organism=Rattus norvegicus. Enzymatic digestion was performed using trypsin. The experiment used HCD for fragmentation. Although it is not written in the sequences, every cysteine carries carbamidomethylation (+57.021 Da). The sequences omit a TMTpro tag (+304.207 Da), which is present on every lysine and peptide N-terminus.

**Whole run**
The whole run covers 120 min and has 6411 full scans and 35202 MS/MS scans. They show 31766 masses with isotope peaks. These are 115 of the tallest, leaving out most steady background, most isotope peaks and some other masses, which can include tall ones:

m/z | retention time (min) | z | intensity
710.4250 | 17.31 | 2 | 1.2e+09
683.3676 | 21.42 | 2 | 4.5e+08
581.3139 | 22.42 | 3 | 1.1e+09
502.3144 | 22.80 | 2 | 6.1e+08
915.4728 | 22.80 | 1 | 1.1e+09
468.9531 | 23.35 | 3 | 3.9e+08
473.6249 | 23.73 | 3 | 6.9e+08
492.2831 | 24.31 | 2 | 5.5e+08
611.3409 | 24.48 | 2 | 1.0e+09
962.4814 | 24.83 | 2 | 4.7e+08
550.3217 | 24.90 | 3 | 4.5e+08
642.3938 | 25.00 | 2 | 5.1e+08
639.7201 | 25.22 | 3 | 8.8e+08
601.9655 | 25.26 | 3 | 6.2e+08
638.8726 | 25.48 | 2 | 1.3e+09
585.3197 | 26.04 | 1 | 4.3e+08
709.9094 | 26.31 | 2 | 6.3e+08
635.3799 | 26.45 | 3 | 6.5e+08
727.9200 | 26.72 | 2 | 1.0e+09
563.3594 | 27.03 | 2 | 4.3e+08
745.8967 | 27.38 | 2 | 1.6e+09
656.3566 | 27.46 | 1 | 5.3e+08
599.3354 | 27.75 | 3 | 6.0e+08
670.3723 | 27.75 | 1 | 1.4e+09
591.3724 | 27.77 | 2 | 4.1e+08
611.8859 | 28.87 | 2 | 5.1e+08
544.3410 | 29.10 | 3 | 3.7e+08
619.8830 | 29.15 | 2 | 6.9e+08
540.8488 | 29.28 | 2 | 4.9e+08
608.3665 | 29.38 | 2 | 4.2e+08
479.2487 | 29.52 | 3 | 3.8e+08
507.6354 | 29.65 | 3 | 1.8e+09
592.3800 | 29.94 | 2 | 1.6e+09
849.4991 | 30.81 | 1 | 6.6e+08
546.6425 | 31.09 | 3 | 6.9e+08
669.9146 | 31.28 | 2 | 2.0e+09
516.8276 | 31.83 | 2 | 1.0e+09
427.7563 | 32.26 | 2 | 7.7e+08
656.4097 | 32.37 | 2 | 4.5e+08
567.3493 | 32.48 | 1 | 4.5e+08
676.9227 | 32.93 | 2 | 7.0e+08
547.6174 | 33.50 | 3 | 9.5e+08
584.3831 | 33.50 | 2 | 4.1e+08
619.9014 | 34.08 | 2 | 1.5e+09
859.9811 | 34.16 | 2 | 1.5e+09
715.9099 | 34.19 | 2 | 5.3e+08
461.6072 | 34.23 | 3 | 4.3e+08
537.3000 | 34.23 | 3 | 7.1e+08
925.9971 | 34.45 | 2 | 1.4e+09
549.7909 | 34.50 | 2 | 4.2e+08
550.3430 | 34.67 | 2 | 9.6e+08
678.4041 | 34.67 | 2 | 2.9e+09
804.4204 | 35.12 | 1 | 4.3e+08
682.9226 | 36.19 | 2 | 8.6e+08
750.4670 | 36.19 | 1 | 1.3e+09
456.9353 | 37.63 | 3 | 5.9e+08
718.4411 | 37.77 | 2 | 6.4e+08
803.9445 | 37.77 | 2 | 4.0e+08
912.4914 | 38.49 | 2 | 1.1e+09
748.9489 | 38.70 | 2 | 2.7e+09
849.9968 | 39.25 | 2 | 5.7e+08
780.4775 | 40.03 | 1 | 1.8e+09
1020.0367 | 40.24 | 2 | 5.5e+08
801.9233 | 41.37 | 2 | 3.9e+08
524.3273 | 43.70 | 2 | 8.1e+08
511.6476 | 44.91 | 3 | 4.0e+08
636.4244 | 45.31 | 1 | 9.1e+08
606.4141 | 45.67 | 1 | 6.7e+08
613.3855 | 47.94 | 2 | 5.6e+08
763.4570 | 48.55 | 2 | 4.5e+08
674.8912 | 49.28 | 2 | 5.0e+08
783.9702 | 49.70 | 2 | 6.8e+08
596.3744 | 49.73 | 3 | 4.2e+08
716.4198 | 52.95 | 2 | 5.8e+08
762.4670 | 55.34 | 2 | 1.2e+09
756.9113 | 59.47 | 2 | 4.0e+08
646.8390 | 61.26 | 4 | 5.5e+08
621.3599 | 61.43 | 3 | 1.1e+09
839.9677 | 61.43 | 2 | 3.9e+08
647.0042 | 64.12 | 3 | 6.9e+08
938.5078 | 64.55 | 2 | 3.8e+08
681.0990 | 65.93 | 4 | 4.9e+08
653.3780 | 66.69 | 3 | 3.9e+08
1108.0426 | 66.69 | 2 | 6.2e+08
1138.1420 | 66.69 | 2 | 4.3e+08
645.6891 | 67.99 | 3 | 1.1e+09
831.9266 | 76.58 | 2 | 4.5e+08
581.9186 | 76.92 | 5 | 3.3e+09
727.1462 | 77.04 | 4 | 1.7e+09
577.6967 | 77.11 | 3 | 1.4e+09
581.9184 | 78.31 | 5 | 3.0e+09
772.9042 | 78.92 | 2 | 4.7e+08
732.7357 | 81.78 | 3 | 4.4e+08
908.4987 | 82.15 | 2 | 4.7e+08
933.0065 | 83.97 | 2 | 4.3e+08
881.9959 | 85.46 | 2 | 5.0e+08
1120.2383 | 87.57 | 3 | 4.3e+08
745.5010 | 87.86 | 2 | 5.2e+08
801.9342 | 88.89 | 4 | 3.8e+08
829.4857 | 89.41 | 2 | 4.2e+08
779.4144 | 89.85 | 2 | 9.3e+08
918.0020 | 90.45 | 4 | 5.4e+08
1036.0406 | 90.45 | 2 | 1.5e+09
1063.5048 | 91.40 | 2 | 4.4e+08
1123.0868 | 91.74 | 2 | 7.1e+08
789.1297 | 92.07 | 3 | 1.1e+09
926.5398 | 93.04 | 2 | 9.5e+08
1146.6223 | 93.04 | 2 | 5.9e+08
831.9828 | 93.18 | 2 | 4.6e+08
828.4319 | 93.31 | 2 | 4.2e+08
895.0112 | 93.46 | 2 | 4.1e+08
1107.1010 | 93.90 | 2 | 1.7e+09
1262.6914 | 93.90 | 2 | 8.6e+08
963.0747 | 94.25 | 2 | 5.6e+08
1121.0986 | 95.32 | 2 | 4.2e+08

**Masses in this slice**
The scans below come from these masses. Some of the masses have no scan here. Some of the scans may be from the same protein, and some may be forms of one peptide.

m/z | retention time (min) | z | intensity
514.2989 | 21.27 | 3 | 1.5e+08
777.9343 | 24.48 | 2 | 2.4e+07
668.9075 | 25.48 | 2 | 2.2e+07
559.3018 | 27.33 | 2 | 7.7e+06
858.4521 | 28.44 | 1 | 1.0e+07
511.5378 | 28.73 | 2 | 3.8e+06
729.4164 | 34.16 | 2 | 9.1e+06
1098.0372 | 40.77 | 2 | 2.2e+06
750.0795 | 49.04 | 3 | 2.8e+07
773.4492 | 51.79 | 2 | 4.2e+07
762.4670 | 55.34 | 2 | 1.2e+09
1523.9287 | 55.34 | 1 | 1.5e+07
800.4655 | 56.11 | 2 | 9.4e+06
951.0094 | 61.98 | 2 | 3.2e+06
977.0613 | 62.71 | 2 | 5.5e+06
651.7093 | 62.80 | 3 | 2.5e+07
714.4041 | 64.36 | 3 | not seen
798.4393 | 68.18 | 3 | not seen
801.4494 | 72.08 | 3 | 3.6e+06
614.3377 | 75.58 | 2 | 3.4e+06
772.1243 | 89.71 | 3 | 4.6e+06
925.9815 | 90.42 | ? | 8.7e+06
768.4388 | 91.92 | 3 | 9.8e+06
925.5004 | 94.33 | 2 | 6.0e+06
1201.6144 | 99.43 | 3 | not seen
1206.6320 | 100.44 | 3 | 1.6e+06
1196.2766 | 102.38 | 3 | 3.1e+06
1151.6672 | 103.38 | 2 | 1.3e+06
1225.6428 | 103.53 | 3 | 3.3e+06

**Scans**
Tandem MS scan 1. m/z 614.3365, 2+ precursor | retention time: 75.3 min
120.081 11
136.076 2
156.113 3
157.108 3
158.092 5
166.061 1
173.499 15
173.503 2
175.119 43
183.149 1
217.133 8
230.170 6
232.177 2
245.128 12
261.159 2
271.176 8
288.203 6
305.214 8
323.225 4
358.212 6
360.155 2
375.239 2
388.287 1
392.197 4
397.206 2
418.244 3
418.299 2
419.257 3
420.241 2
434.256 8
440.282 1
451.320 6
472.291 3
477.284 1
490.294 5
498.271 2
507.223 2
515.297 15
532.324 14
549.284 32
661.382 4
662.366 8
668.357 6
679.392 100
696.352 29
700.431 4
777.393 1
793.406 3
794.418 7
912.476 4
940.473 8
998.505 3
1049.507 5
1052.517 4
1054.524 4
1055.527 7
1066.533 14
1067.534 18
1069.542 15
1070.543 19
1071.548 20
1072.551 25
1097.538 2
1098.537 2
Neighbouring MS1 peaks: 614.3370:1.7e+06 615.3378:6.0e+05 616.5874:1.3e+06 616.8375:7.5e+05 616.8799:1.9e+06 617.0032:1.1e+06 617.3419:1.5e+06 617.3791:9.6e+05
Assignment: EDFPFLR
Probability correct: 0.99
Could also be: n/a
Matched peaks:
120.081	immonium F
157.108	y1-H2O
158.092	y1-NH3
175.119	y1
217.133	int(FP-CO)
245.128	int(FP)
261.159	int(FL)
271.176	y2-NH3
288.203	y2
305.214	whole tag
358.212	int(PFL)
360.155	int(DFP)
392.197	int(FPF)
418.244	y3-NH3
434.256	b1
507.223	int(DFPF)
515.297	y4-NH3
532.324	y4
549.284	b2
662.366	y5-NH3
668.357	a3
679.392	y5
696.352	b3
777.393	y6-NH3
793.406	b4
794.418	y6
912.476	a5
940.473	b5

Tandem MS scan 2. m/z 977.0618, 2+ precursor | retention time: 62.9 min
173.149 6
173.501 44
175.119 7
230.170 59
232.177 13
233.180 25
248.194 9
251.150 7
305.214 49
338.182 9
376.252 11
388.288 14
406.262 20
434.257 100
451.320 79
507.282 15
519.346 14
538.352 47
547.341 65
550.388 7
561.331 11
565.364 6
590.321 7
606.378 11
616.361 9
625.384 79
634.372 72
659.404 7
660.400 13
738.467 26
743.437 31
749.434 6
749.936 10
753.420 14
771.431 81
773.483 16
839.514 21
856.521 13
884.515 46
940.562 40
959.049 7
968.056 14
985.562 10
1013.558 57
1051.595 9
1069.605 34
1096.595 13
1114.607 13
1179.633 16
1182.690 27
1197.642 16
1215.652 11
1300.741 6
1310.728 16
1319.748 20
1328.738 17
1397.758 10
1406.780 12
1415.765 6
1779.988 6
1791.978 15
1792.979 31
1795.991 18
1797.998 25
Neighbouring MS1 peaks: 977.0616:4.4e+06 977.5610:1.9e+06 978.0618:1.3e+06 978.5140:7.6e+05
Assignment: ELSHLETTISSK
Probability correct: 0.99
Could also be: n/a
Matched peaks:
251.150	int(HL)
305.214	whole tag
338.182	int(LSH)
406.262	a1
434.257	b1
451.320	y1
507.282	b6(2+)
519.346	a2
538.352	y2
547.341	b2
606.378	a3
616.361	b3-H2O
625.384	y3
634.372	b3
738.467	y4
743.437	a4
753.420	b4-H2O
771.431	b4
839.514	y5
856.521	a5
884.515	b5
940.562	y6
968.056	precursor-H2O(2+)
985.562	a6
1013.558	b6
1051.595	y7-H2O
1069.605	y7
1096.595	b7-H2O
1114.607	b7
1182.690	y8
1197.642	b8-H2O
1215.652	b8
1300.741	a9
1310.728	b9-H2O
1319.748	y9
1328.738	b9
1397.758	b10-H2O
1406.780	y10
1415.765	b10

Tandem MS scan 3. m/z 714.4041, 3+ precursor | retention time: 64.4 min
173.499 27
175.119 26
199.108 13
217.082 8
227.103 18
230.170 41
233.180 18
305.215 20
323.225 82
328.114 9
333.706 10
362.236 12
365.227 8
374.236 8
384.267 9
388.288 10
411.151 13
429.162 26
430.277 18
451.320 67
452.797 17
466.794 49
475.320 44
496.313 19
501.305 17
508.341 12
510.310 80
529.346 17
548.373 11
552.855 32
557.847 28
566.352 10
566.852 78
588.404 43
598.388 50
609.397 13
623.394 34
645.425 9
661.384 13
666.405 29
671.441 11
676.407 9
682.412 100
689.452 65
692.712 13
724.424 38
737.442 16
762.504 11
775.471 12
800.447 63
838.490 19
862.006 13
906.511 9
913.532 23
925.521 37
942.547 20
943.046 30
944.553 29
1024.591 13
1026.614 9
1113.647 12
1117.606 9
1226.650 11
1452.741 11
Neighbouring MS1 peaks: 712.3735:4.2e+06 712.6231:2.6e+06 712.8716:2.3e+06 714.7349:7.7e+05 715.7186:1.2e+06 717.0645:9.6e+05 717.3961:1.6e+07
Assignment: GLLTPESDVSTAHVLAAR
Probability correct: 0.90
Could also be: n/a
Matched peaks:
175.119	y1
305.215	whole tag
333.706	y6(2+)
362.236	b1
429.162	int(PESD)
430.277	y4
475.320	b2
529.346	y5
588.404	b3
666.405	y6
671.441	b4-H2O
689.452	b4
737.442	y7
838.490	y8
925.521	y9
1024.591	y10
1117.606	b8
1226.650	y12
1452.741	y14

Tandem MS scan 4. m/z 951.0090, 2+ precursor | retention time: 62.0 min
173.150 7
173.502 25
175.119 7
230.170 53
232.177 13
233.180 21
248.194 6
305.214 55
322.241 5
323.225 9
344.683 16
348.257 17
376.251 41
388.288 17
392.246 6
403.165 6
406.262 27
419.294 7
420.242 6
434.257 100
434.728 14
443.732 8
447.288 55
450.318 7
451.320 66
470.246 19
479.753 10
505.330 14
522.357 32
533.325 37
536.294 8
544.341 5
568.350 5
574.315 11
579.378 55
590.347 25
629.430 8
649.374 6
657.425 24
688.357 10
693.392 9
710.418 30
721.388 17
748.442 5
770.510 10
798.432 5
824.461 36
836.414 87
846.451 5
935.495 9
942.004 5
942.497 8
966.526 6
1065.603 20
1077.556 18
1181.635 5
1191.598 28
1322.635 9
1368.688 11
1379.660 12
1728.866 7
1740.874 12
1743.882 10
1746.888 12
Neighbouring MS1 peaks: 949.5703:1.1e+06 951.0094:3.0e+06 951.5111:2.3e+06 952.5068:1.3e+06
Assignment: EVGMDLQNMGAK
Probability correct: 0.99
Could also be: n/a
Matched peaks:
305.214	whole tag
403.165	int(VGMD)
406.262	a1
434.257	b1
451.320	y1
505.330	a2
522.357	y2
533.325	b2
579.378	y3
590.347	b3
693.392	y4-NH3
710.418	y4
721.388	b4
824.461	y5
836.414	b5
935.495	y6-NH3
942.004	precursor-H2O(2+)
942.497	precursor-NH3(2+)
1065.603	y7
1077.556	b7
1191.598	b8
1322.635	b9
1368.688	y10
1379.660	b10

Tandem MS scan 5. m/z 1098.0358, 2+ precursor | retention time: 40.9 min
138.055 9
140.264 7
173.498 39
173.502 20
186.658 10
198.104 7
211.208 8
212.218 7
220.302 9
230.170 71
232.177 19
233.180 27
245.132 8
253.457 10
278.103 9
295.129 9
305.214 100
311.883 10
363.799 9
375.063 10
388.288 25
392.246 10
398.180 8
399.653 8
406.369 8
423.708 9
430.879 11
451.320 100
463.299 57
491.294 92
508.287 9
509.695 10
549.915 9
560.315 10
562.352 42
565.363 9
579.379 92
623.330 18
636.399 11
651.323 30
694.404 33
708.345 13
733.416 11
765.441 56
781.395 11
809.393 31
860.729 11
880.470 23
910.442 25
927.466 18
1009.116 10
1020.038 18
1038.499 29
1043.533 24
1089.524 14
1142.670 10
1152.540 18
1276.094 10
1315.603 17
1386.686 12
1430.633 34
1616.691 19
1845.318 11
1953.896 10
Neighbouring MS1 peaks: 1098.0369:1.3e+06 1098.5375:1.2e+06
Assignment: WCGTTQNYDADQK
Probability correct: 0.99
Could also be: n/a
Matched peaks:
305.214	whole tag
451.320	y1
463.299	a1
491.294	b1
562.352	y2-NH3
579.379	y2
623.330	a2
651.323	b2
694.404	y3
708.345	b3
765.441	y4
781.395	a4
809.393	b4
880.470	y5
910.442	b5
1038.499	b6
1043.533	y6
1089.524	precursor-NH3(2+)
1152.540	b7
1315.603	b8
1386.686	y9
1430.633	b9
1616.691	b11

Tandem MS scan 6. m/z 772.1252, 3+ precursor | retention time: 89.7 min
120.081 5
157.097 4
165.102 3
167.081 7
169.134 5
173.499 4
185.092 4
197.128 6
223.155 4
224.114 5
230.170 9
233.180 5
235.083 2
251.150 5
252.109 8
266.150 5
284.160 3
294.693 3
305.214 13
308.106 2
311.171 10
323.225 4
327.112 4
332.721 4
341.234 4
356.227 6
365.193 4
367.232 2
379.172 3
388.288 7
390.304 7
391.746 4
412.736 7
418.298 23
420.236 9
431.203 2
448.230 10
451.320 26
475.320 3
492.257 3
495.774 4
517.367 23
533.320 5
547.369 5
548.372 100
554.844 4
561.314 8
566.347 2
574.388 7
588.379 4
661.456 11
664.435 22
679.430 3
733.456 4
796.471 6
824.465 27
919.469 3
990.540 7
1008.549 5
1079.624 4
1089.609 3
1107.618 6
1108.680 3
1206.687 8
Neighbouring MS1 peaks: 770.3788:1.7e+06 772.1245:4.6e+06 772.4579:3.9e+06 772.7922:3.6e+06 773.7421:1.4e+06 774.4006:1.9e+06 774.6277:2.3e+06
Assignment: IVFCPSVVPVNHLPK
Probability correct: 0.99
Could also be: n/a
Matched peaks:
120.081	immonium F
157.097	int(PS-CO)
167.081	int(PS-H2O)
169.134	int(VP-CO)
185.092	int(PS)
197.128	int(VP)
223.155	int(HL-CO)
224.114	int(NH-CO)
251.150	int(HL)
252.109	int(NH)
266.150	int(PSV-H2O)
284.160	int(PSV)
305.214	whole tag
308.106	int(FC)
311.171	int(PVN)
365.193	int(NHL)
390.304	a1
418.298	b1
448.230	int(PVNH)
451.320	y1
517.367	b2
548.372	y2
554.844	y7(2+)
561.314	int(PVNHL)
661.456	y3
664.435	b3
796.471	a4
824.465	b4
990.540	b6-H2O
1008.549	b6
1079.624	a7
1089.609	b7-H2O
1107.618	b7
1108.680	y7
1206.687	b8

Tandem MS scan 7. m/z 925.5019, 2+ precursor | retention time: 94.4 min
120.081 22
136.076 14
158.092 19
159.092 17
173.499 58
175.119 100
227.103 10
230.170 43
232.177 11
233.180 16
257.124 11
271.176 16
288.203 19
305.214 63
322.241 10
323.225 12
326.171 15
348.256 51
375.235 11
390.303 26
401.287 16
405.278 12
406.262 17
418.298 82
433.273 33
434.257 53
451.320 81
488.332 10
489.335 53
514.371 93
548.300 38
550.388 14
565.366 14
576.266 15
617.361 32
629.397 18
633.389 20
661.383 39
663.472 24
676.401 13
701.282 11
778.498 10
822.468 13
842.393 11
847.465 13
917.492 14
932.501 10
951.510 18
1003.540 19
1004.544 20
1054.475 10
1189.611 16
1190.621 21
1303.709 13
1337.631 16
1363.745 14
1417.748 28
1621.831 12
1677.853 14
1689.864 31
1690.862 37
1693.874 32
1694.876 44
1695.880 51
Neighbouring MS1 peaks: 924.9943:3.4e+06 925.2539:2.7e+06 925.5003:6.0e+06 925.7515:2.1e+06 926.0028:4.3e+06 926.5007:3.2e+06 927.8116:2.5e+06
Assignment: ENLWSASEDLLLR
Probability correct: 0.99
Could also be: n/a
Matched peaks:
158.092	y1-NH3
159.092	immonium W
175.119	y1
271.176	y2-NH3
288.203	y2
305.214	whole tag
401.287	y3
406.262	a1
434.257	b1
514.371	y4
548.300	b2
629.397	y5
633.389	a3
661.383	b3
847.465	b4
1003.540	y9
1004.544	y9 13C
1189.611	y10
1190.621	y10 13C

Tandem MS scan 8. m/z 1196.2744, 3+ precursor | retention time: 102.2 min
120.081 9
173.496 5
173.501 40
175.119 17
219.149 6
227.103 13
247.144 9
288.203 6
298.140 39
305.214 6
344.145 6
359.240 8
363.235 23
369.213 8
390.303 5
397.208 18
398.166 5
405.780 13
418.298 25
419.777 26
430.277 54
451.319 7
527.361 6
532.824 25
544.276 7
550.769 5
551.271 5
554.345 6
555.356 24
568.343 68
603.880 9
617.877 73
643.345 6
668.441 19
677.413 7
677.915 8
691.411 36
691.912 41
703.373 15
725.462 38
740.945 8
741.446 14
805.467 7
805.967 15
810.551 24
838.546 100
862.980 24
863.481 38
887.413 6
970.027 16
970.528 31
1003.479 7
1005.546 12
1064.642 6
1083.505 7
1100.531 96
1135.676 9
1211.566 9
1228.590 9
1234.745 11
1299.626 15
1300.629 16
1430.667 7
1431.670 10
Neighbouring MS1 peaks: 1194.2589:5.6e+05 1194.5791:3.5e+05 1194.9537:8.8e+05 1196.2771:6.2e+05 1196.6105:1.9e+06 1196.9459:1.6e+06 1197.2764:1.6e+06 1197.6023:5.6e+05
Assignment: LHLGIPEAVFVEDVDAFMAQPGNESADAALR
Probability correct: 0.99
Could also be: n/a
Matched peaks:
120.081	immonium F
175.119	y1
219.149	int(VF-CO)
227.103	int(PE)
247.144	int(VF)
288.203	y2
298.140	int(PEA)
305.214	whole tag
344.145	int(VED)
359.240	y3
363.235	b4(2+)
390.303	a1
397.208	int(GIPE)
398.166	int(PGNE)
418.298	b1
419.777	b5(2+)
430.277	y4
527.361	a2
532.824	b7(2+)
544.276	int(PEAVF)
550.769	y11(2+)
551.271	y11(2+) 13C
555.356	b2
568.343	b8(2+)
617.877	b9(2+)
643.345	int(PEAVFV)
668.441	b3
691.411	b10(2+)
691.912	b10(2+) 13C
703.373	y7
725.462	b4
740.945	b11(2+)
741.446	b11(2+) 13C
805.467	b12(2+)
810.551	a5
838.546	b5
862.980	b13(2+)
863.481	b13(2+) 13C
970.027	b15(2+)
970.528	b15(2+) 13C
1003.479	y10
1005.546	b16(2+)
1064.642	b7
1083.505	y11-NH3
1100.531	y11
1135.676	b8
1211.566	y12-NH3
1228.590	y12
1234.745	b9
1299.626	y13
1300.629	y13 13C
1430.667	y14
1431.670	y14 13C

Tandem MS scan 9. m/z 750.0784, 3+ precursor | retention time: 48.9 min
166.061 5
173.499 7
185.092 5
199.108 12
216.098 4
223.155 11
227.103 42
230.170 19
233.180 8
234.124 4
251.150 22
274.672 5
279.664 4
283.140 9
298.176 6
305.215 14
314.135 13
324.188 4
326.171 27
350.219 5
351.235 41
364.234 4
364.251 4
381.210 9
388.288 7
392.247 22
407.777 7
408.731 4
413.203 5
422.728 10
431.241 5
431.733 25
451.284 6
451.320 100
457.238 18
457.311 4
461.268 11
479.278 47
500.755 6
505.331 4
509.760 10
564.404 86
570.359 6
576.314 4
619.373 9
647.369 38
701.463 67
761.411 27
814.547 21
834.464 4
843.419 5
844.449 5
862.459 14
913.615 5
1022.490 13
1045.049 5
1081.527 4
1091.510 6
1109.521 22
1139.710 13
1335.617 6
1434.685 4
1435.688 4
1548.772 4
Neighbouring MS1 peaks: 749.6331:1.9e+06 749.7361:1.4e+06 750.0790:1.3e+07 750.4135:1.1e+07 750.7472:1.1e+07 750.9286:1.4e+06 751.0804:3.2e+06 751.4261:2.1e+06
Assignment: SSPANTCSPEVIHLK
Probability correct: 0.99
Could also be: n/a
Matched peaks:
185.092	int(SP)
199.108	int(PE-CO)
216.098	int(NT)
223.155	int(IH-CO)
227.103	int(PE)
251.150	int(IH)
283.140	int(PAN)
305.215	whole tag
314.135	int(SPE)
326.171	int(PEV)
350.219	int(VIH)
351.235	y3(2+)
364.234	int(IHL)
364.251	a1
392.247	b1
407.777	y4(2+)
413.203	int(SPEV)
451.284	a2
451.320	y1
457.311	y5(2+)
461.268	b2-H2O
479.278	b2
564.404	y2
570.359	y7(2+)
576.314	int(PEVIH)
619.373	a4
647.369	b4
701.463	y3
761.411	b5
814.547	y4
834.464	a6
844.449	b6-H2O
862.459	b6
913.615	y5
1022.490	b7
1081.527	a8
1091.510	b8-H2O
1109.521	b8
1139.710	y7
1335.617	b10
1434.685	b11
1435.688	b11 13C

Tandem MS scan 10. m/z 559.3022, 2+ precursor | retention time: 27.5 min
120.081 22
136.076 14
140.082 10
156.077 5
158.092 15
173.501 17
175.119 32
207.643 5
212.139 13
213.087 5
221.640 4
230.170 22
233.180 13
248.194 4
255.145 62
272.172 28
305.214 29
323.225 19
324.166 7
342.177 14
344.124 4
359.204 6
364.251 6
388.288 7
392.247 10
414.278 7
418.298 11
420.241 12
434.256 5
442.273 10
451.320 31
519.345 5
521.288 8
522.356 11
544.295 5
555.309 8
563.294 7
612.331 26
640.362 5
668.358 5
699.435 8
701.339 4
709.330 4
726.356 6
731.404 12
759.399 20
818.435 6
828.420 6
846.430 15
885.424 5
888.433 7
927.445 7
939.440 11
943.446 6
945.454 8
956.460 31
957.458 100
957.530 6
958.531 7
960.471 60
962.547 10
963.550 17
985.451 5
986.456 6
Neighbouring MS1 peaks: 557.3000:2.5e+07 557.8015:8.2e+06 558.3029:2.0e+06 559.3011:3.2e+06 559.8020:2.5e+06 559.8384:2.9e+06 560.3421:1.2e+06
Assignment: SYGFSPR
Probability correct: 0.99
Could also be: n/a
Matched peaks:
120.081	immonium F
136.076	immonium Y
158.092	y1-NH3
175.119	y1
255.145	y2-NH3
272.172	y2
305.214	whole tag
342.177	y3-NH3
359.204	y3
364.251	a1
392.247	b1
555.309	b2
563.294	y5
612.331	b3
709.330	y6-NH3
726.356	y6
731.404	a4
759.399	b4
818.435	a5
828.420	b5-H2O
846.430	b5

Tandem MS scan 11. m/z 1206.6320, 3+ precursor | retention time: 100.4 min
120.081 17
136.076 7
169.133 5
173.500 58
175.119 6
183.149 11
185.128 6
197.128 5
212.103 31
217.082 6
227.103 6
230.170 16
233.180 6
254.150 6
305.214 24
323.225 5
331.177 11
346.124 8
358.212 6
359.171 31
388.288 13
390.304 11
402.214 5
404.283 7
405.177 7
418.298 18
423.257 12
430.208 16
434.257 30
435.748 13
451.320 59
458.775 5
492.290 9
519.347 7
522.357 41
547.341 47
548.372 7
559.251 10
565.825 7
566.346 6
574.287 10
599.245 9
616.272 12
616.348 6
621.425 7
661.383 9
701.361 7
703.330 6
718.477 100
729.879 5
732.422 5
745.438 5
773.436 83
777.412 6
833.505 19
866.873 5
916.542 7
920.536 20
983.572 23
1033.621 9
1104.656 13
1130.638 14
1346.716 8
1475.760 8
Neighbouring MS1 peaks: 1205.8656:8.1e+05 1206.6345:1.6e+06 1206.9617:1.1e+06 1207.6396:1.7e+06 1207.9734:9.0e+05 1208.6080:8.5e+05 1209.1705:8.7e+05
Assignment: ELPEPLFTDEFYPNFAEGIALSDPVAK
Probability correct: 0.99
Could also be: n/a
Matched peaks:
120.081	immonium F
136.076	immonium Y
169.133	int(PV-CO)
185.128	int(IA)
197.128	int(PV)
212.103	int(PN)
217.082	int(TD)
227.103	int(PE)
305.214	whole tag
346.124	int(TDE)
358.212	int(PLF)
359.171	int(PNF)
405.177	int(FAEG)
430.208	int(PNFA)
434.257	b1
451.320	y1
519.347	a2
522.357	y2
547.341	b2
559.251	int(PNFAE)
574.287	int(PLFTD)
616.272	int(PNFAEG)
621.425	y3
703.330	int(PLFTDE)
718.477	y4
745.438	a4
773.436	b4
833.505	y5
920.536	y6
983.572	b6
1033.621	y7
1104.656	y8
1130.638	b7
1346.716	b9
1475.760	b10

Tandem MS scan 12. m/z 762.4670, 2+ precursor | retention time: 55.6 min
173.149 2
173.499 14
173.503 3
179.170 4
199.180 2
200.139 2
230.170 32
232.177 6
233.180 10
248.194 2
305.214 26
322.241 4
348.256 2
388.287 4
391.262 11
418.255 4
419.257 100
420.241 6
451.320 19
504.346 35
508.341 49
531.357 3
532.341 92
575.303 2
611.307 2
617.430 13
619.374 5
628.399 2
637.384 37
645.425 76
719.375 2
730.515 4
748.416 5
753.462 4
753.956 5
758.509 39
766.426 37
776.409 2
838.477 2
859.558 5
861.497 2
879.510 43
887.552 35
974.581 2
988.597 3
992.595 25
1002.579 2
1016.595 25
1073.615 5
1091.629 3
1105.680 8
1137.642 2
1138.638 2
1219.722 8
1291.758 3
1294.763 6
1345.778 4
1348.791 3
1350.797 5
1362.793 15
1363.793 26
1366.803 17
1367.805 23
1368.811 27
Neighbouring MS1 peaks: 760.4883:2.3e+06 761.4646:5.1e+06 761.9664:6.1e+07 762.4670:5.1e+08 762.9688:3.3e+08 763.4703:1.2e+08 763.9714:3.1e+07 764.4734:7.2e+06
Assignment: NIILEEGK
Probability correct: 0.99
Could also be: n/a
Matched peaks:
305.214	whole tag
391.262	a1
419.257	b1
451.320	y1
504.346	a2
508.341	y2
532.341	b2
617.430	a3
619.374	y3-H2O
628.399	b3-NH3
637.384	y3
645.425	b3
730.515	a4
748.416	y4-H2O
753.462	precursor-H2O(2+)
753.956	precursor-NH3(2+)
758.509	b4
766.426	y4
859.558	a5
861.497	y5-H2O
879.510	y5
887.552	b5
974.581	y6-H2O
988.597	a6
992.595	y6
1016.595	b6
1073.615	b7
1105.680	y7

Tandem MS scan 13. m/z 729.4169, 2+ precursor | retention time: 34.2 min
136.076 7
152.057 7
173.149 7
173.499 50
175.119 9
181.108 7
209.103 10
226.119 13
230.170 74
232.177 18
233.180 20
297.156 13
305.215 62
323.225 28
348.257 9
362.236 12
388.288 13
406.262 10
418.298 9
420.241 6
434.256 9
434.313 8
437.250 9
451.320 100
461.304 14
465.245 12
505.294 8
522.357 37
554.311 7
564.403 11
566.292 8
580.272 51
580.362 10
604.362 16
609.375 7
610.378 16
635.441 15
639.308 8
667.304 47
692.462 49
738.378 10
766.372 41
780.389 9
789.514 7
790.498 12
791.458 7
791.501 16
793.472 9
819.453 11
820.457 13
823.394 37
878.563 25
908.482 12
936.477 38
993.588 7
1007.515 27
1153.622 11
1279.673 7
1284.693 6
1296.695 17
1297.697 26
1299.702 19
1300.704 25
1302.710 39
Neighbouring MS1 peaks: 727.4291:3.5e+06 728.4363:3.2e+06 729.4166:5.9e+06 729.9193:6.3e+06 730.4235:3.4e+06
Assignment: TCVDNLK
Probability correct: 0.85
Could also be: n/a
Matched peaks:
305.215	whole tag
406.262	b1
451.320	y1
564.403	y2
566.292	b2
780.389	b4
793.472	y4
1007.515	b6

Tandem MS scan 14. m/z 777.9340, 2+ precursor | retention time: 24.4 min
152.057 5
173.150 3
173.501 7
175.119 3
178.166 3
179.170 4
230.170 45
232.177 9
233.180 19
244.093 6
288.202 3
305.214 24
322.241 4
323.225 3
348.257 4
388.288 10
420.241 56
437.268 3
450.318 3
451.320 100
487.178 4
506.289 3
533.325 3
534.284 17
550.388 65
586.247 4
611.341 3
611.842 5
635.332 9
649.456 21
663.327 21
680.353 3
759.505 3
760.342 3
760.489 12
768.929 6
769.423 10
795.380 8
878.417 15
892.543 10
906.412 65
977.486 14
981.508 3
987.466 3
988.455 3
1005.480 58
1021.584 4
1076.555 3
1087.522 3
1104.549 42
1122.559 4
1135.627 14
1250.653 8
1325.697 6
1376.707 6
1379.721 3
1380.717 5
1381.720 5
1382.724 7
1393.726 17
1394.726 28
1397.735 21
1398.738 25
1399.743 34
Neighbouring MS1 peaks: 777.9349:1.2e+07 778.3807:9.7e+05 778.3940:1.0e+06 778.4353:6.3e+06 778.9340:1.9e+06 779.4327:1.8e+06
Assignment: DNEDQVVK
Probability correct: 0.99
Could also be: n/a
Matched peaks:
244.093	int(NE)
305.214	whole tag
420.241	b1
451.320	y1
487.178	int(NEDQ)
506.289	a2
534.284	b2
550.388	y2
635.332	a3
649.456	y3
663.327	b3
759.505	y4-H2O
760.342	b4-H2O
760.489	y4-NH3
768.929	precursor-H2O(2+)
769.423	precursor-NH3(2+)
878.417	a5
892.543	y5
906.412	b5
977.486	a6
987.466	b6-H2O
988.455	b6-NH3
1005.480	b6
1021.584	y6
1076.555	a7
1087.522	b7-NH3
1104.549	b7
1135.627	y7

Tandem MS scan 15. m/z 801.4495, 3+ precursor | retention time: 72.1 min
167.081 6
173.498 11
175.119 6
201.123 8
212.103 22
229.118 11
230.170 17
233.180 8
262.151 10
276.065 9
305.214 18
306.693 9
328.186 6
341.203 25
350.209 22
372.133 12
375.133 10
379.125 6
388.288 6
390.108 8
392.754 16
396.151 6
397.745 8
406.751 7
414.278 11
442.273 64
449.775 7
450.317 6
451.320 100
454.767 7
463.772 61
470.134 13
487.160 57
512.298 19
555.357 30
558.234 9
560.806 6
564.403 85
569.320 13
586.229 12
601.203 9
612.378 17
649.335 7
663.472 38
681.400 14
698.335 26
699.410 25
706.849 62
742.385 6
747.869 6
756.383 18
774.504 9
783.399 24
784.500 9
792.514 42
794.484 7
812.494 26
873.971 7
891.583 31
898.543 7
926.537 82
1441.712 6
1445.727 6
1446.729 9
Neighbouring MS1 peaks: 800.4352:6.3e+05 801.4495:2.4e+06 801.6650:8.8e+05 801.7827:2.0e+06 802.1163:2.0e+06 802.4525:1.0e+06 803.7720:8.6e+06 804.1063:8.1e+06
Assignment: HIGSINPNCDVVEVIK
Probability correct: 0.99
Could also be: n/a
Matched peaks:
201.123	int(SI)
212.103	int(NP)
229.118	int(VE)
276.065	int(CD)
305.214	whole tag
306.693	b3(2+)
328.186	int(VVE)
341.203	b4-H2O(2+)
350.209	b4(2+)
372.133	int(PNC)
375.133	int(CDV)
390.108	int(NCD)
397.745	b5-H2O(2+)
406.751	b5(2+)
414.278	a1
442.273	b1
451.320	y1
454.767	b6-H2O(2+)
463.772	b6(2+)
487.160	int(PNCD)
512.298	b7(2+)
555.357	b2
560.806	b8-NH3(2+)
564.403	y2
569.320	b8(2+)
586.229	int(PNCDV)
612.378	b3
649.335	b9(2+)
663.472	y3
681.400	b4-H2O
698.335	b10-NH3(2+)
699.410	b4
706.849	b10(2+)
747.869	b11-NH3(2+)
756.383	b11(2+)
774.504	y4-H2O
784.500	a5
792.514	y4
794.484	b5-H2O
812.494	b5
891.583	y5
898.543	a6
926.537	b6

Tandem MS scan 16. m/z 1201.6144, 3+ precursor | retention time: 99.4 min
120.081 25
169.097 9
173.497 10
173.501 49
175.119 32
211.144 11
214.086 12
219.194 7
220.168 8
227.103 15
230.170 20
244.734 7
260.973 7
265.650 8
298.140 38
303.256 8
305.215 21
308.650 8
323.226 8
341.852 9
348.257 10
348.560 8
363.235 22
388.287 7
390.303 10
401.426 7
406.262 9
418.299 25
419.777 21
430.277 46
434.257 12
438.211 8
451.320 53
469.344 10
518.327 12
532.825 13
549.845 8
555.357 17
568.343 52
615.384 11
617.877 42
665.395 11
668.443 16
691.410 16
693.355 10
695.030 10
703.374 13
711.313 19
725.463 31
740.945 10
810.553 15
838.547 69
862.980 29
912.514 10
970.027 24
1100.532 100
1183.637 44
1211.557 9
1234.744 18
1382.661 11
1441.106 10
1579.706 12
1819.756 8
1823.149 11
Compared with scan 8, the neutral mass is about 16.02 Da heavier. The peaks in common include scan 8's b10(2+), b11(2+), b13(2+), b15(2+), y1, y4, y7 and y11.
Assignment: LHLGIPEAVFVEDVDAFM[Oxidation]AQPGNESADAALR
Probability correct: 0.90
Could also be: n/a
Matched peaks:
120.081	immonium F
175.119	y1
211.144	int(IP)
227.103	int(PE)
298.140	int(PEA)
305.215	whole tag
363.235	b4(2+)
390.303	a1
418.299	b1
419.777	b5(2+)
430.277	y4
532.825	b7(2+)
555.357	b2
568.343	b8(2+)
617.877	b9(2+)
668.443	b3
691.410	b10(2+)
703.374	y7
725.463	b4
740.945	b11(2+)
810.553	a5
838.547	b5
862.980	b13(2+)
912.514	b14(2+)
970.027	b15(2+)
1100.532	y11
1211.557	y12-NH3
1234.744	b9
1382.661	y14-CH4SO

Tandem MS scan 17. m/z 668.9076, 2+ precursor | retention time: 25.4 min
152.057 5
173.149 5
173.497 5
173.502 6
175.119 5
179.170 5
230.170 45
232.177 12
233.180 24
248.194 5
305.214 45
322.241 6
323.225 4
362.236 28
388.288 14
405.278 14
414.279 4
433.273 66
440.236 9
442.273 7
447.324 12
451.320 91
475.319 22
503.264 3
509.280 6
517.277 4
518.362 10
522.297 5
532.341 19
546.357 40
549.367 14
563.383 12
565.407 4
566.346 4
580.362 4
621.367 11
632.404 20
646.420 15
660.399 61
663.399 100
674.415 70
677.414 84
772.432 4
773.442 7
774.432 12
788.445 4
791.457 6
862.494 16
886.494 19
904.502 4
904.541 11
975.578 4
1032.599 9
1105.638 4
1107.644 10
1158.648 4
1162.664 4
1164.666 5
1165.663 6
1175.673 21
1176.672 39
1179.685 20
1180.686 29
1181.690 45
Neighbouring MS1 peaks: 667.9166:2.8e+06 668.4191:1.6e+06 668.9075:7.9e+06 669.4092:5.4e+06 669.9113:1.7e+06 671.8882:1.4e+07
Assignment: GIGQPEK
Probability correct: 0.99
Could also be: n/a
Matched peaks:
305.214	whole tag
362.236	b1
447.324	a2
451.320	y1
475.319	b2
532.341	b3
580.362	y2
632.404	a4
660.399	b4
677.414	y3
788.445	y4-NH3
862.494	y5
886.494	b6
975.578	y6

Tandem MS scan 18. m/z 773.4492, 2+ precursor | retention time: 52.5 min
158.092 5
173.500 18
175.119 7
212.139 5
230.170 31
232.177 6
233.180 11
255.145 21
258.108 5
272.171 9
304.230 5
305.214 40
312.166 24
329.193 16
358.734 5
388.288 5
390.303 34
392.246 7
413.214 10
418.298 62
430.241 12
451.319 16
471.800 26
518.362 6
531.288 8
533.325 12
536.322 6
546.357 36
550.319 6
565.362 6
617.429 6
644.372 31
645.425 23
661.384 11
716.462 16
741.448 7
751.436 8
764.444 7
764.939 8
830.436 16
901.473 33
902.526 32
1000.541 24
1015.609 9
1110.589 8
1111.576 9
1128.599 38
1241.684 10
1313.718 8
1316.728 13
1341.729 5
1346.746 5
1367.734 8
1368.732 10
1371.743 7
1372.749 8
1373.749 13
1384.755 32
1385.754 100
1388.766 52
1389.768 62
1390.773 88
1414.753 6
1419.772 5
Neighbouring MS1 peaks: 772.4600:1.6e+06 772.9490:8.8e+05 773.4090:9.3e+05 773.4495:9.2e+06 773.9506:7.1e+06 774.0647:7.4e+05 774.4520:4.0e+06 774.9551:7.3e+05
Assignment: LQVAGEITTGPR
Probability correct: 0.99
Could also be: n/a
Matched peaks:
158.092	y1-NH3
175.119	y1
255.145	y2-NH3
258.108	int(AGE)
272.171	y2
305.214	whole tag
312.166	y3-NH3
329.193	y3
390.303	a1
413.214	y4-NH3
418.298	b1
430.241	y4
518.362	a2
531.288	y5
546.357	b2
617.429	a3
644.372	y6
645.425	b3
716.462	b4
764.444	precursor-H2O(2+)
764.939	precursor-NH3(2+)
830.436	y8
901.473	y9
902.526	b6
1000.541	y10
1015.609	b7
1110.589	y11-H2O
1111.576	y11-NH3
1128.599	y11

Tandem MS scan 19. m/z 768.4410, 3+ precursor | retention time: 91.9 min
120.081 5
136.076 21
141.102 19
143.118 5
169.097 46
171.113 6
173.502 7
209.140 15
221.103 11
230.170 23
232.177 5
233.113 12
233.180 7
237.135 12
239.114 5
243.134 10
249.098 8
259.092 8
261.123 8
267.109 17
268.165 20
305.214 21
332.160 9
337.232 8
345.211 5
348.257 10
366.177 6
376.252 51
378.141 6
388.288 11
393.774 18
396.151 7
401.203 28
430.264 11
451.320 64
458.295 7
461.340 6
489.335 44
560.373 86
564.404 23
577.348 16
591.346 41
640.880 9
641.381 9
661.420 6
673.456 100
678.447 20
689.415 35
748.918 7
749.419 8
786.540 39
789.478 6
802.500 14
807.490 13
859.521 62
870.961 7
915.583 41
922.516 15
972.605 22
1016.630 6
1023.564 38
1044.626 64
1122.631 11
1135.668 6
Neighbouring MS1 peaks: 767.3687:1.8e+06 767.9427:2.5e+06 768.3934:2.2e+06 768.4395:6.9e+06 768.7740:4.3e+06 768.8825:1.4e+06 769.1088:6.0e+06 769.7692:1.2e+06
Assignment: ALALLEEHVTDENLK
Probability correct: 0.99
Could also be: n/a
Matched peaks:
209.140	int(HV-CO)
237.135	int(HV)
239.114	int(EH-CO)
243.134	int(LE)
249.098	int(EH-H2O)
259.092	int(EE)
267.109	int(EH)
305.214	whole tag
348.257	a1
366.177	int(EHV)
376.252	b1
378.141	int(EEH-H2O)
396.151	int(EEH)
451.320	y1
461.340	a2
489.335	b2
560.373	b3
564.404	y2
591.346	b8(2+)
640.880	b9(2+)
641.381	b9(2+) 13C
661.420	y3-NH3
673.456	b4
678.447	y3
748.918	b11(2+)
749.419	b11(2+) 13C
786.540	b5
789.478	y4-H2O
807.490	y4
915.583	b6
922.516	y5
1016.630	a7
1023.564	y6
1044.626	b7
1122.631	y7

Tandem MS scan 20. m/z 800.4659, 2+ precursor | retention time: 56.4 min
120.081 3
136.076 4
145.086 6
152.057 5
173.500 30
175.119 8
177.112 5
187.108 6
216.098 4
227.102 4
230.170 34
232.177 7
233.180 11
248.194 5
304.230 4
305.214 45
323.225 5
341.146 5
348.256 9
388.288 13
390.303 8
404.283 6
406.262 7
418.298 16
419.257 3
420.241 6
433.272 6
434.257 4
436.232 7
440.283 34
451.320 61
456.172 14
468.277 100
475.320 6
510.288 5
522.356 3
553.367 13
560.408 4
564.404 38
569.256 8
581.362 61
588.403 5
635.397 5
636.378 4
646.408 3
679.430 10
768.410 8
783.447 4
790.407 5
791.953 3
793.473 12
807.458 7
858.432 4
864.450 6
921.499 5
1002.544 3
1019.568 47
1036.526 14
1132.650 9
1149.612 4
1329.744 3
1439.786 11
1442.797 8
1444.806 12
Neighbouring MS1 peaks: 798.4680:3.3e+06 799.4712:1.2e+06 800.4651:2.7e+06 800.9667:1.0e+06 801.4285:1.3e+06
Assignment: YLPENDLK
Probability correct: 0.99
Could also be: n/a
Matched peaks:
136.076	immonium Y
227.102	int(PE)
305.214	whole tag
341.146	int(PEN)
440.283	a1
451.320	y1
456.172	int(PEND)
468.277	b1
510.288	y6(2+)
553.367	a2
564.404	y2
569.256	int(PENDL)
581.362	b2
679.430	y3
791.953	precursor-NH3(2+)
793.473	y4
807.458	b4
921.499	b5
1002.544	y6-NH3
1019.568	y6
1036.526	b6
1132.650	y7
1149.612	b7

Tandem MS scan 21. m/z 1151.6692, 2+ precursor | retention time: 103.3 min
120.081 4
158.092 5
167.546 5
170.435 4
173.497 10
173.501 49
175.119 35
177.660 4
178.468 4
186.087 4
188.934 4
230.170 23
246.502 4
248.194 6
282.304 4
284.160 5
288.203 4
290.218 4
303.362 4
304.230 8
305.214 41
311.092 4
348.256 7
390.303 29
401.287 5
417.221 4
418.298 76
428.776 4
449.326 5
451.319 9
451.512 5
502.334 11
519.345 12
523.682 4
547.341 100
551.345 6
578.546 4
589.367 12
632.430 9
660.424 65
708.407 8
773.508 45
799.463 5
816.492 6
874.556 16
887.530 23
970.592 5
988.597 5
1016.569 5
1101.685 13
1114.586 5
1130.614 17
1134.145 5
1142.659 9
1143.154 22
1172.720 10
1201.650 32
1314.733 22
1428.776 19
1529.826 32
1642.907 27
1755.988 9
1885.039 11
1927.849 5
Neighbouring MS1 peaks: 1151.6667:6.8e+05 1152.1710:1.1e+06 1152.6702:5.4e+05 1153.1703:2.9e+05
Assignment: LEILTNLANEANISTLLR
Probability correct: 0.99
Could also be: n/a
Matched peaks:
158.092	y1-NH3
175.119	y1
186.087	int(AN)
288.203	y2
305.214	whole tag
390.303	a1
401.287	y3
418.298	b1
502.334	y4
519.345	a2
547.341	b2
589.367	y5
632.430	a3
660.424	b3
773.508	b4
799.463	y7-NH3
816.492	y7
874.556	b5
887.530	y8
970.592	b6-H2O
988.597	b6
1016.569	y9
1101.685	b7
1130.614	y10
1142.659	precursor-H2O(2+)
1143.154	precursor-NH3(2+)
1172.720	b8
1201.650	y11
1314.733	y12
1428.776	y13
1529.826	y14
1642.907	y15
1755.988	y16
1885.039	y17

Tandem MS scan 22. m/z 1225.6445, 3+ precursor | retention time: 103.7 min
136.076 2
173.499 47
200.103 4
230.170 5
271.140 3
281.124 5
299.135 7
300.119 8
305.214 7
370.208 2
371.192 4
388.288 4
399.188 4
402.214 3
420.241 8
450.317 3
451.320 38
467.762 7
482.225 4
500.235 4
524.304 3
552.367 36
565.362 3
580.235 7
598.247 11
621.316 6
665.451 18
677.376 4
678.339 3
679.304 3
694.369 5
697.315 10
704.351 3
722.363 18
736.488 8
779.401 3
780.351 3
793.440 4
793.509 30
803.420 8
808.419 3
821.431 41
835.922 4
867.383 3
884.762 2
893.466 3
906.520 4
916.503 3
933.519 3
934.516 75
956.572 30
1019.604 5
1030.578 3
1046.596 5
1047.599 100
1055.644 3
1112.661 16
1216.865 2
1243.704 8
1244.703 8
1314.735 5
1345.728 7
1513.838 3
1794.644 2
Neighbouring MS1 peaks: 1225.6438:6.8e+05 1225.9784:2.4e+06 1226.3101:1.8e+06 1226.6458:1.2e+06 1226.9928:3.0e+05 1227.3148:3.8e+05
Assignment: DSNTVLLPSNPSDVTSMVAQAMGVYGALTK
Probability correct: 0.99
Could also be: n/a
Matched peaks:
136.076	immonium Y
200.103	int(AQ)
271.140	int(AQA)
281.124	int(PSN-H2O)
299.135	int(PSN)
300.119	int(PSD)
305.214	whole tag
370.208	int(VAQA)
399.188	int(PSDV)
420.241	b1
451.320	y1
500.235	int(PSDVT)
552.367	y2
598.247	int(PSNPSD)
621.316	b3
665.451	y3
694.369	a4
704.351	b4-H2O
722.363	b4
736.488	y4
793.440	a5
793.509	y5
803.420	b5-H2O
821.431	b5
906.520	a6
916.503	b6-H2O
934.516	b6
956.572	y6
1019.604	a7
1030.578	b7-NH3
1047.599	b7
1055.644	y7
1112.661	y8
1243.704	y9
1244.703	y9 13C
1314.735	y10
1345.728	b10
1513.838	y12

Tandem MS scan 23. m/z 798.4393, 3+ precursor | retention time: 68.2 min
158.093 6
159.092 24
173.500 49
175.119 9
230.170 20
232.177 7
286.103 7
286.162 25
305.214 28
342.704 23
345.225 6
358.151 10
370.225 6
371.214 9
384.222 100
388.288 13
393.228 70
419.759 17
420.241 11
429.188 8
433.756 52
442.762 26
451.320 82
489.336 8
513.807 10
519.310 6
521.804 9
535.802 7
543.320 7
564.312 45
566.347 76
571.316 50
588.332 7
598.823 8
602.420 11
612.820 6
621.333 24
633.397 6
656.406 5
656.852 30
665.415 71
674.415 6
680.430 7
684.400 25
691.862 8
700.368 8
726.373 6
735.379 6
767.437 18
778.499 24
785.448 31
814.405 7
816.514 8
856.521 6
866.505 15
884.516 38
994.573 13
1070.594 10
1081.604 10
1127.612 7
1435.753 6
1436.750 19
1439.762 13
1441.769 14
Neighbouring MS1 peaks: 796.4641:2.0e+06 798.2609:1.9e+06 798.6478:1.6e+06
Assignment: EHLTVWGNASSEIVDK
Probability correct: 0.99
Could also be: n/a
Matched peaks:
159.092	immonium W
286.162	b2(2+)
305.214	whole tag
342.704	b3(2+)
358.151	int(WGN)
384.222	b4-H2O(2+)
393.228	b4(2+)
429.188	int(WGNA)
433.756	b5-H2O(2+)
442.762	b5(2+)
451.320	y1
535.802	b6(2+)
543.320	a2
564.312	b7(2+)
566.347	y2
571.316	b2
612.820	b8-NH3(2+)
621.333	b8(2+)
656.406	a3
656.852	b9(2+)
665.415	y3
684.400	b3
700.368	b10(2+)
767.437	b4-H2O
778.499	y4
785.448	b4
856.521	a5
866.505	b5-H2O
884.516	b5
994.573	y6
1070.594	b6
1081.604	y7
1127.612	b7

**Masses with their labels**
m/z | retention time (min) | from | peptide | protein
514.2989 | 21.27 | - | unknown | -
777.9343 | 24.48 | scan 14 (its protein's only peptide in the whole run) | DNEDQVVK | Ilvbl (rests on one peptide)
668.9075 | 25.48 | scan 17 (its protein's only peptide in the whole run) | GIGQPEK | Spryd4 (rests on one peptide)
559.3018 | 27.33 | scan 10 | SYGFSPR | Sirpa
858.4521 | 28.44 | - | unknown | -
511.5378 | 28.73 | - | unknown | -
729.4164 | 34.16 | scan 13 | TCVDNLK | Iqgap2
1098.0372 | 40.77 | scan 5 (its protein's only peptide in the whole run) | WCGTTQNYDADQK | Fn1 (rests on one peptide)
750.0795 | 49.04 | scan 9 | SSPANTCSPEVIHLK | Dgkb
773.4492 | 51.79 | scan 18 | LQVAGEITTGPR | Slc25a12 (or a close relative)
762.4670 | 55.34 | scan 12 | NIILEEGK | Cfl1
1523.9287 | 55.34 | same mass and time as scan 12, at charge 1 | NIILEEGK | Cfl1
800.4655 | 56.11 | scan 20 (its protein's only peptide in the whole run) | YLPENDLK | Ppp6c (rests on one peptide)
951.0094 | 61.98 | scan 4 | EVGMDLQNMGAK | Adhfe1
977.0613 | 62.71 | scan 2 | ELSHLETTISSK | Sirpa
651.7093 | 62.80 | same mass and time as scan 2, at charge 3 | ELSHLETTISSK | Sirpa
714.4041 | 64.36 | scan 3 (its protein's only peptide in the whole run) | GLLTPESDVSTAHVLAAR | Fam98c (rests on one peptide)
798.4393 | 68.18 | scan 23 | EHLTVWGNASSEIVDK | Gdpd1
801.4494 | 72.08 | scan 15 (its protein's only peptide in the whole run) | HIGSINPNCDVVEVIK | Pdk1 (rests on one peptide)
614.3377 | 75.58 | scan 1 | EDFPFLR | T-kininogen 2 (P08932)
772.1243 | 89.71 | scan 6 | IVFCPSVVPVNHLPK | Vwa5al1
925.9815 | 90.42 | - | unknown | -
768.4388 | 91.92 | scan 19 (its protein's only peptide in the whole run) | ALALLEEHVTDENLK | Oxld1 (rests on one peptide)
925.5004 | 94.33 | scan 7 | ENLWSASEDLLLR | Iqgap2
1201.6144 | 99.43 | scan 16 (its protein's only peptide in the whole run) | LHLGIPEAVFVEDVDAFM[Oxidation]AQPGNESADAALR | Vbp1 (rests on one peptide)
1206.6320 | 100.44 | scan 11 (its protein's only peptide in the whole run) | ELPEPLFTDEFYPNFAEGIALSDPVAK | Bcr (rests on one peptide)
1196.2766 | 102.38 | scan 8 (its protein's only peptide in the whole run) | LHLGIPEAVFVEDVDAFMAQPGNESADAALR | Vbp1 (rests on one peptide)
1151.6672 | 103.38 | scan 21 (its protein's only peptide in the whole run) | LEILTNLANEANISTLLR | Ap3b1 (rests on one peptide)
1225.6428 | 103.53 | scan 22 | DSNTVLLPSNPSDVTSMVAQAMGVYGALTK | Stoml2

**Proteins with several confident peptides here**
- Scans 2 and 10: 2 peptides of Tyrosine-protein phosphatase non-receptor type substrate 1 (Sirpa, P97710). These scans cover residues 174-180 and 192-203 of its 509 residues.
- Scans 7 and 13: 2 peptides of IQ motif containing GTPase activating protein 2 (Iqgap2, A0A8I6AM38). These scans cover residues 654-666 and 1448-1454 of its 1575 residues.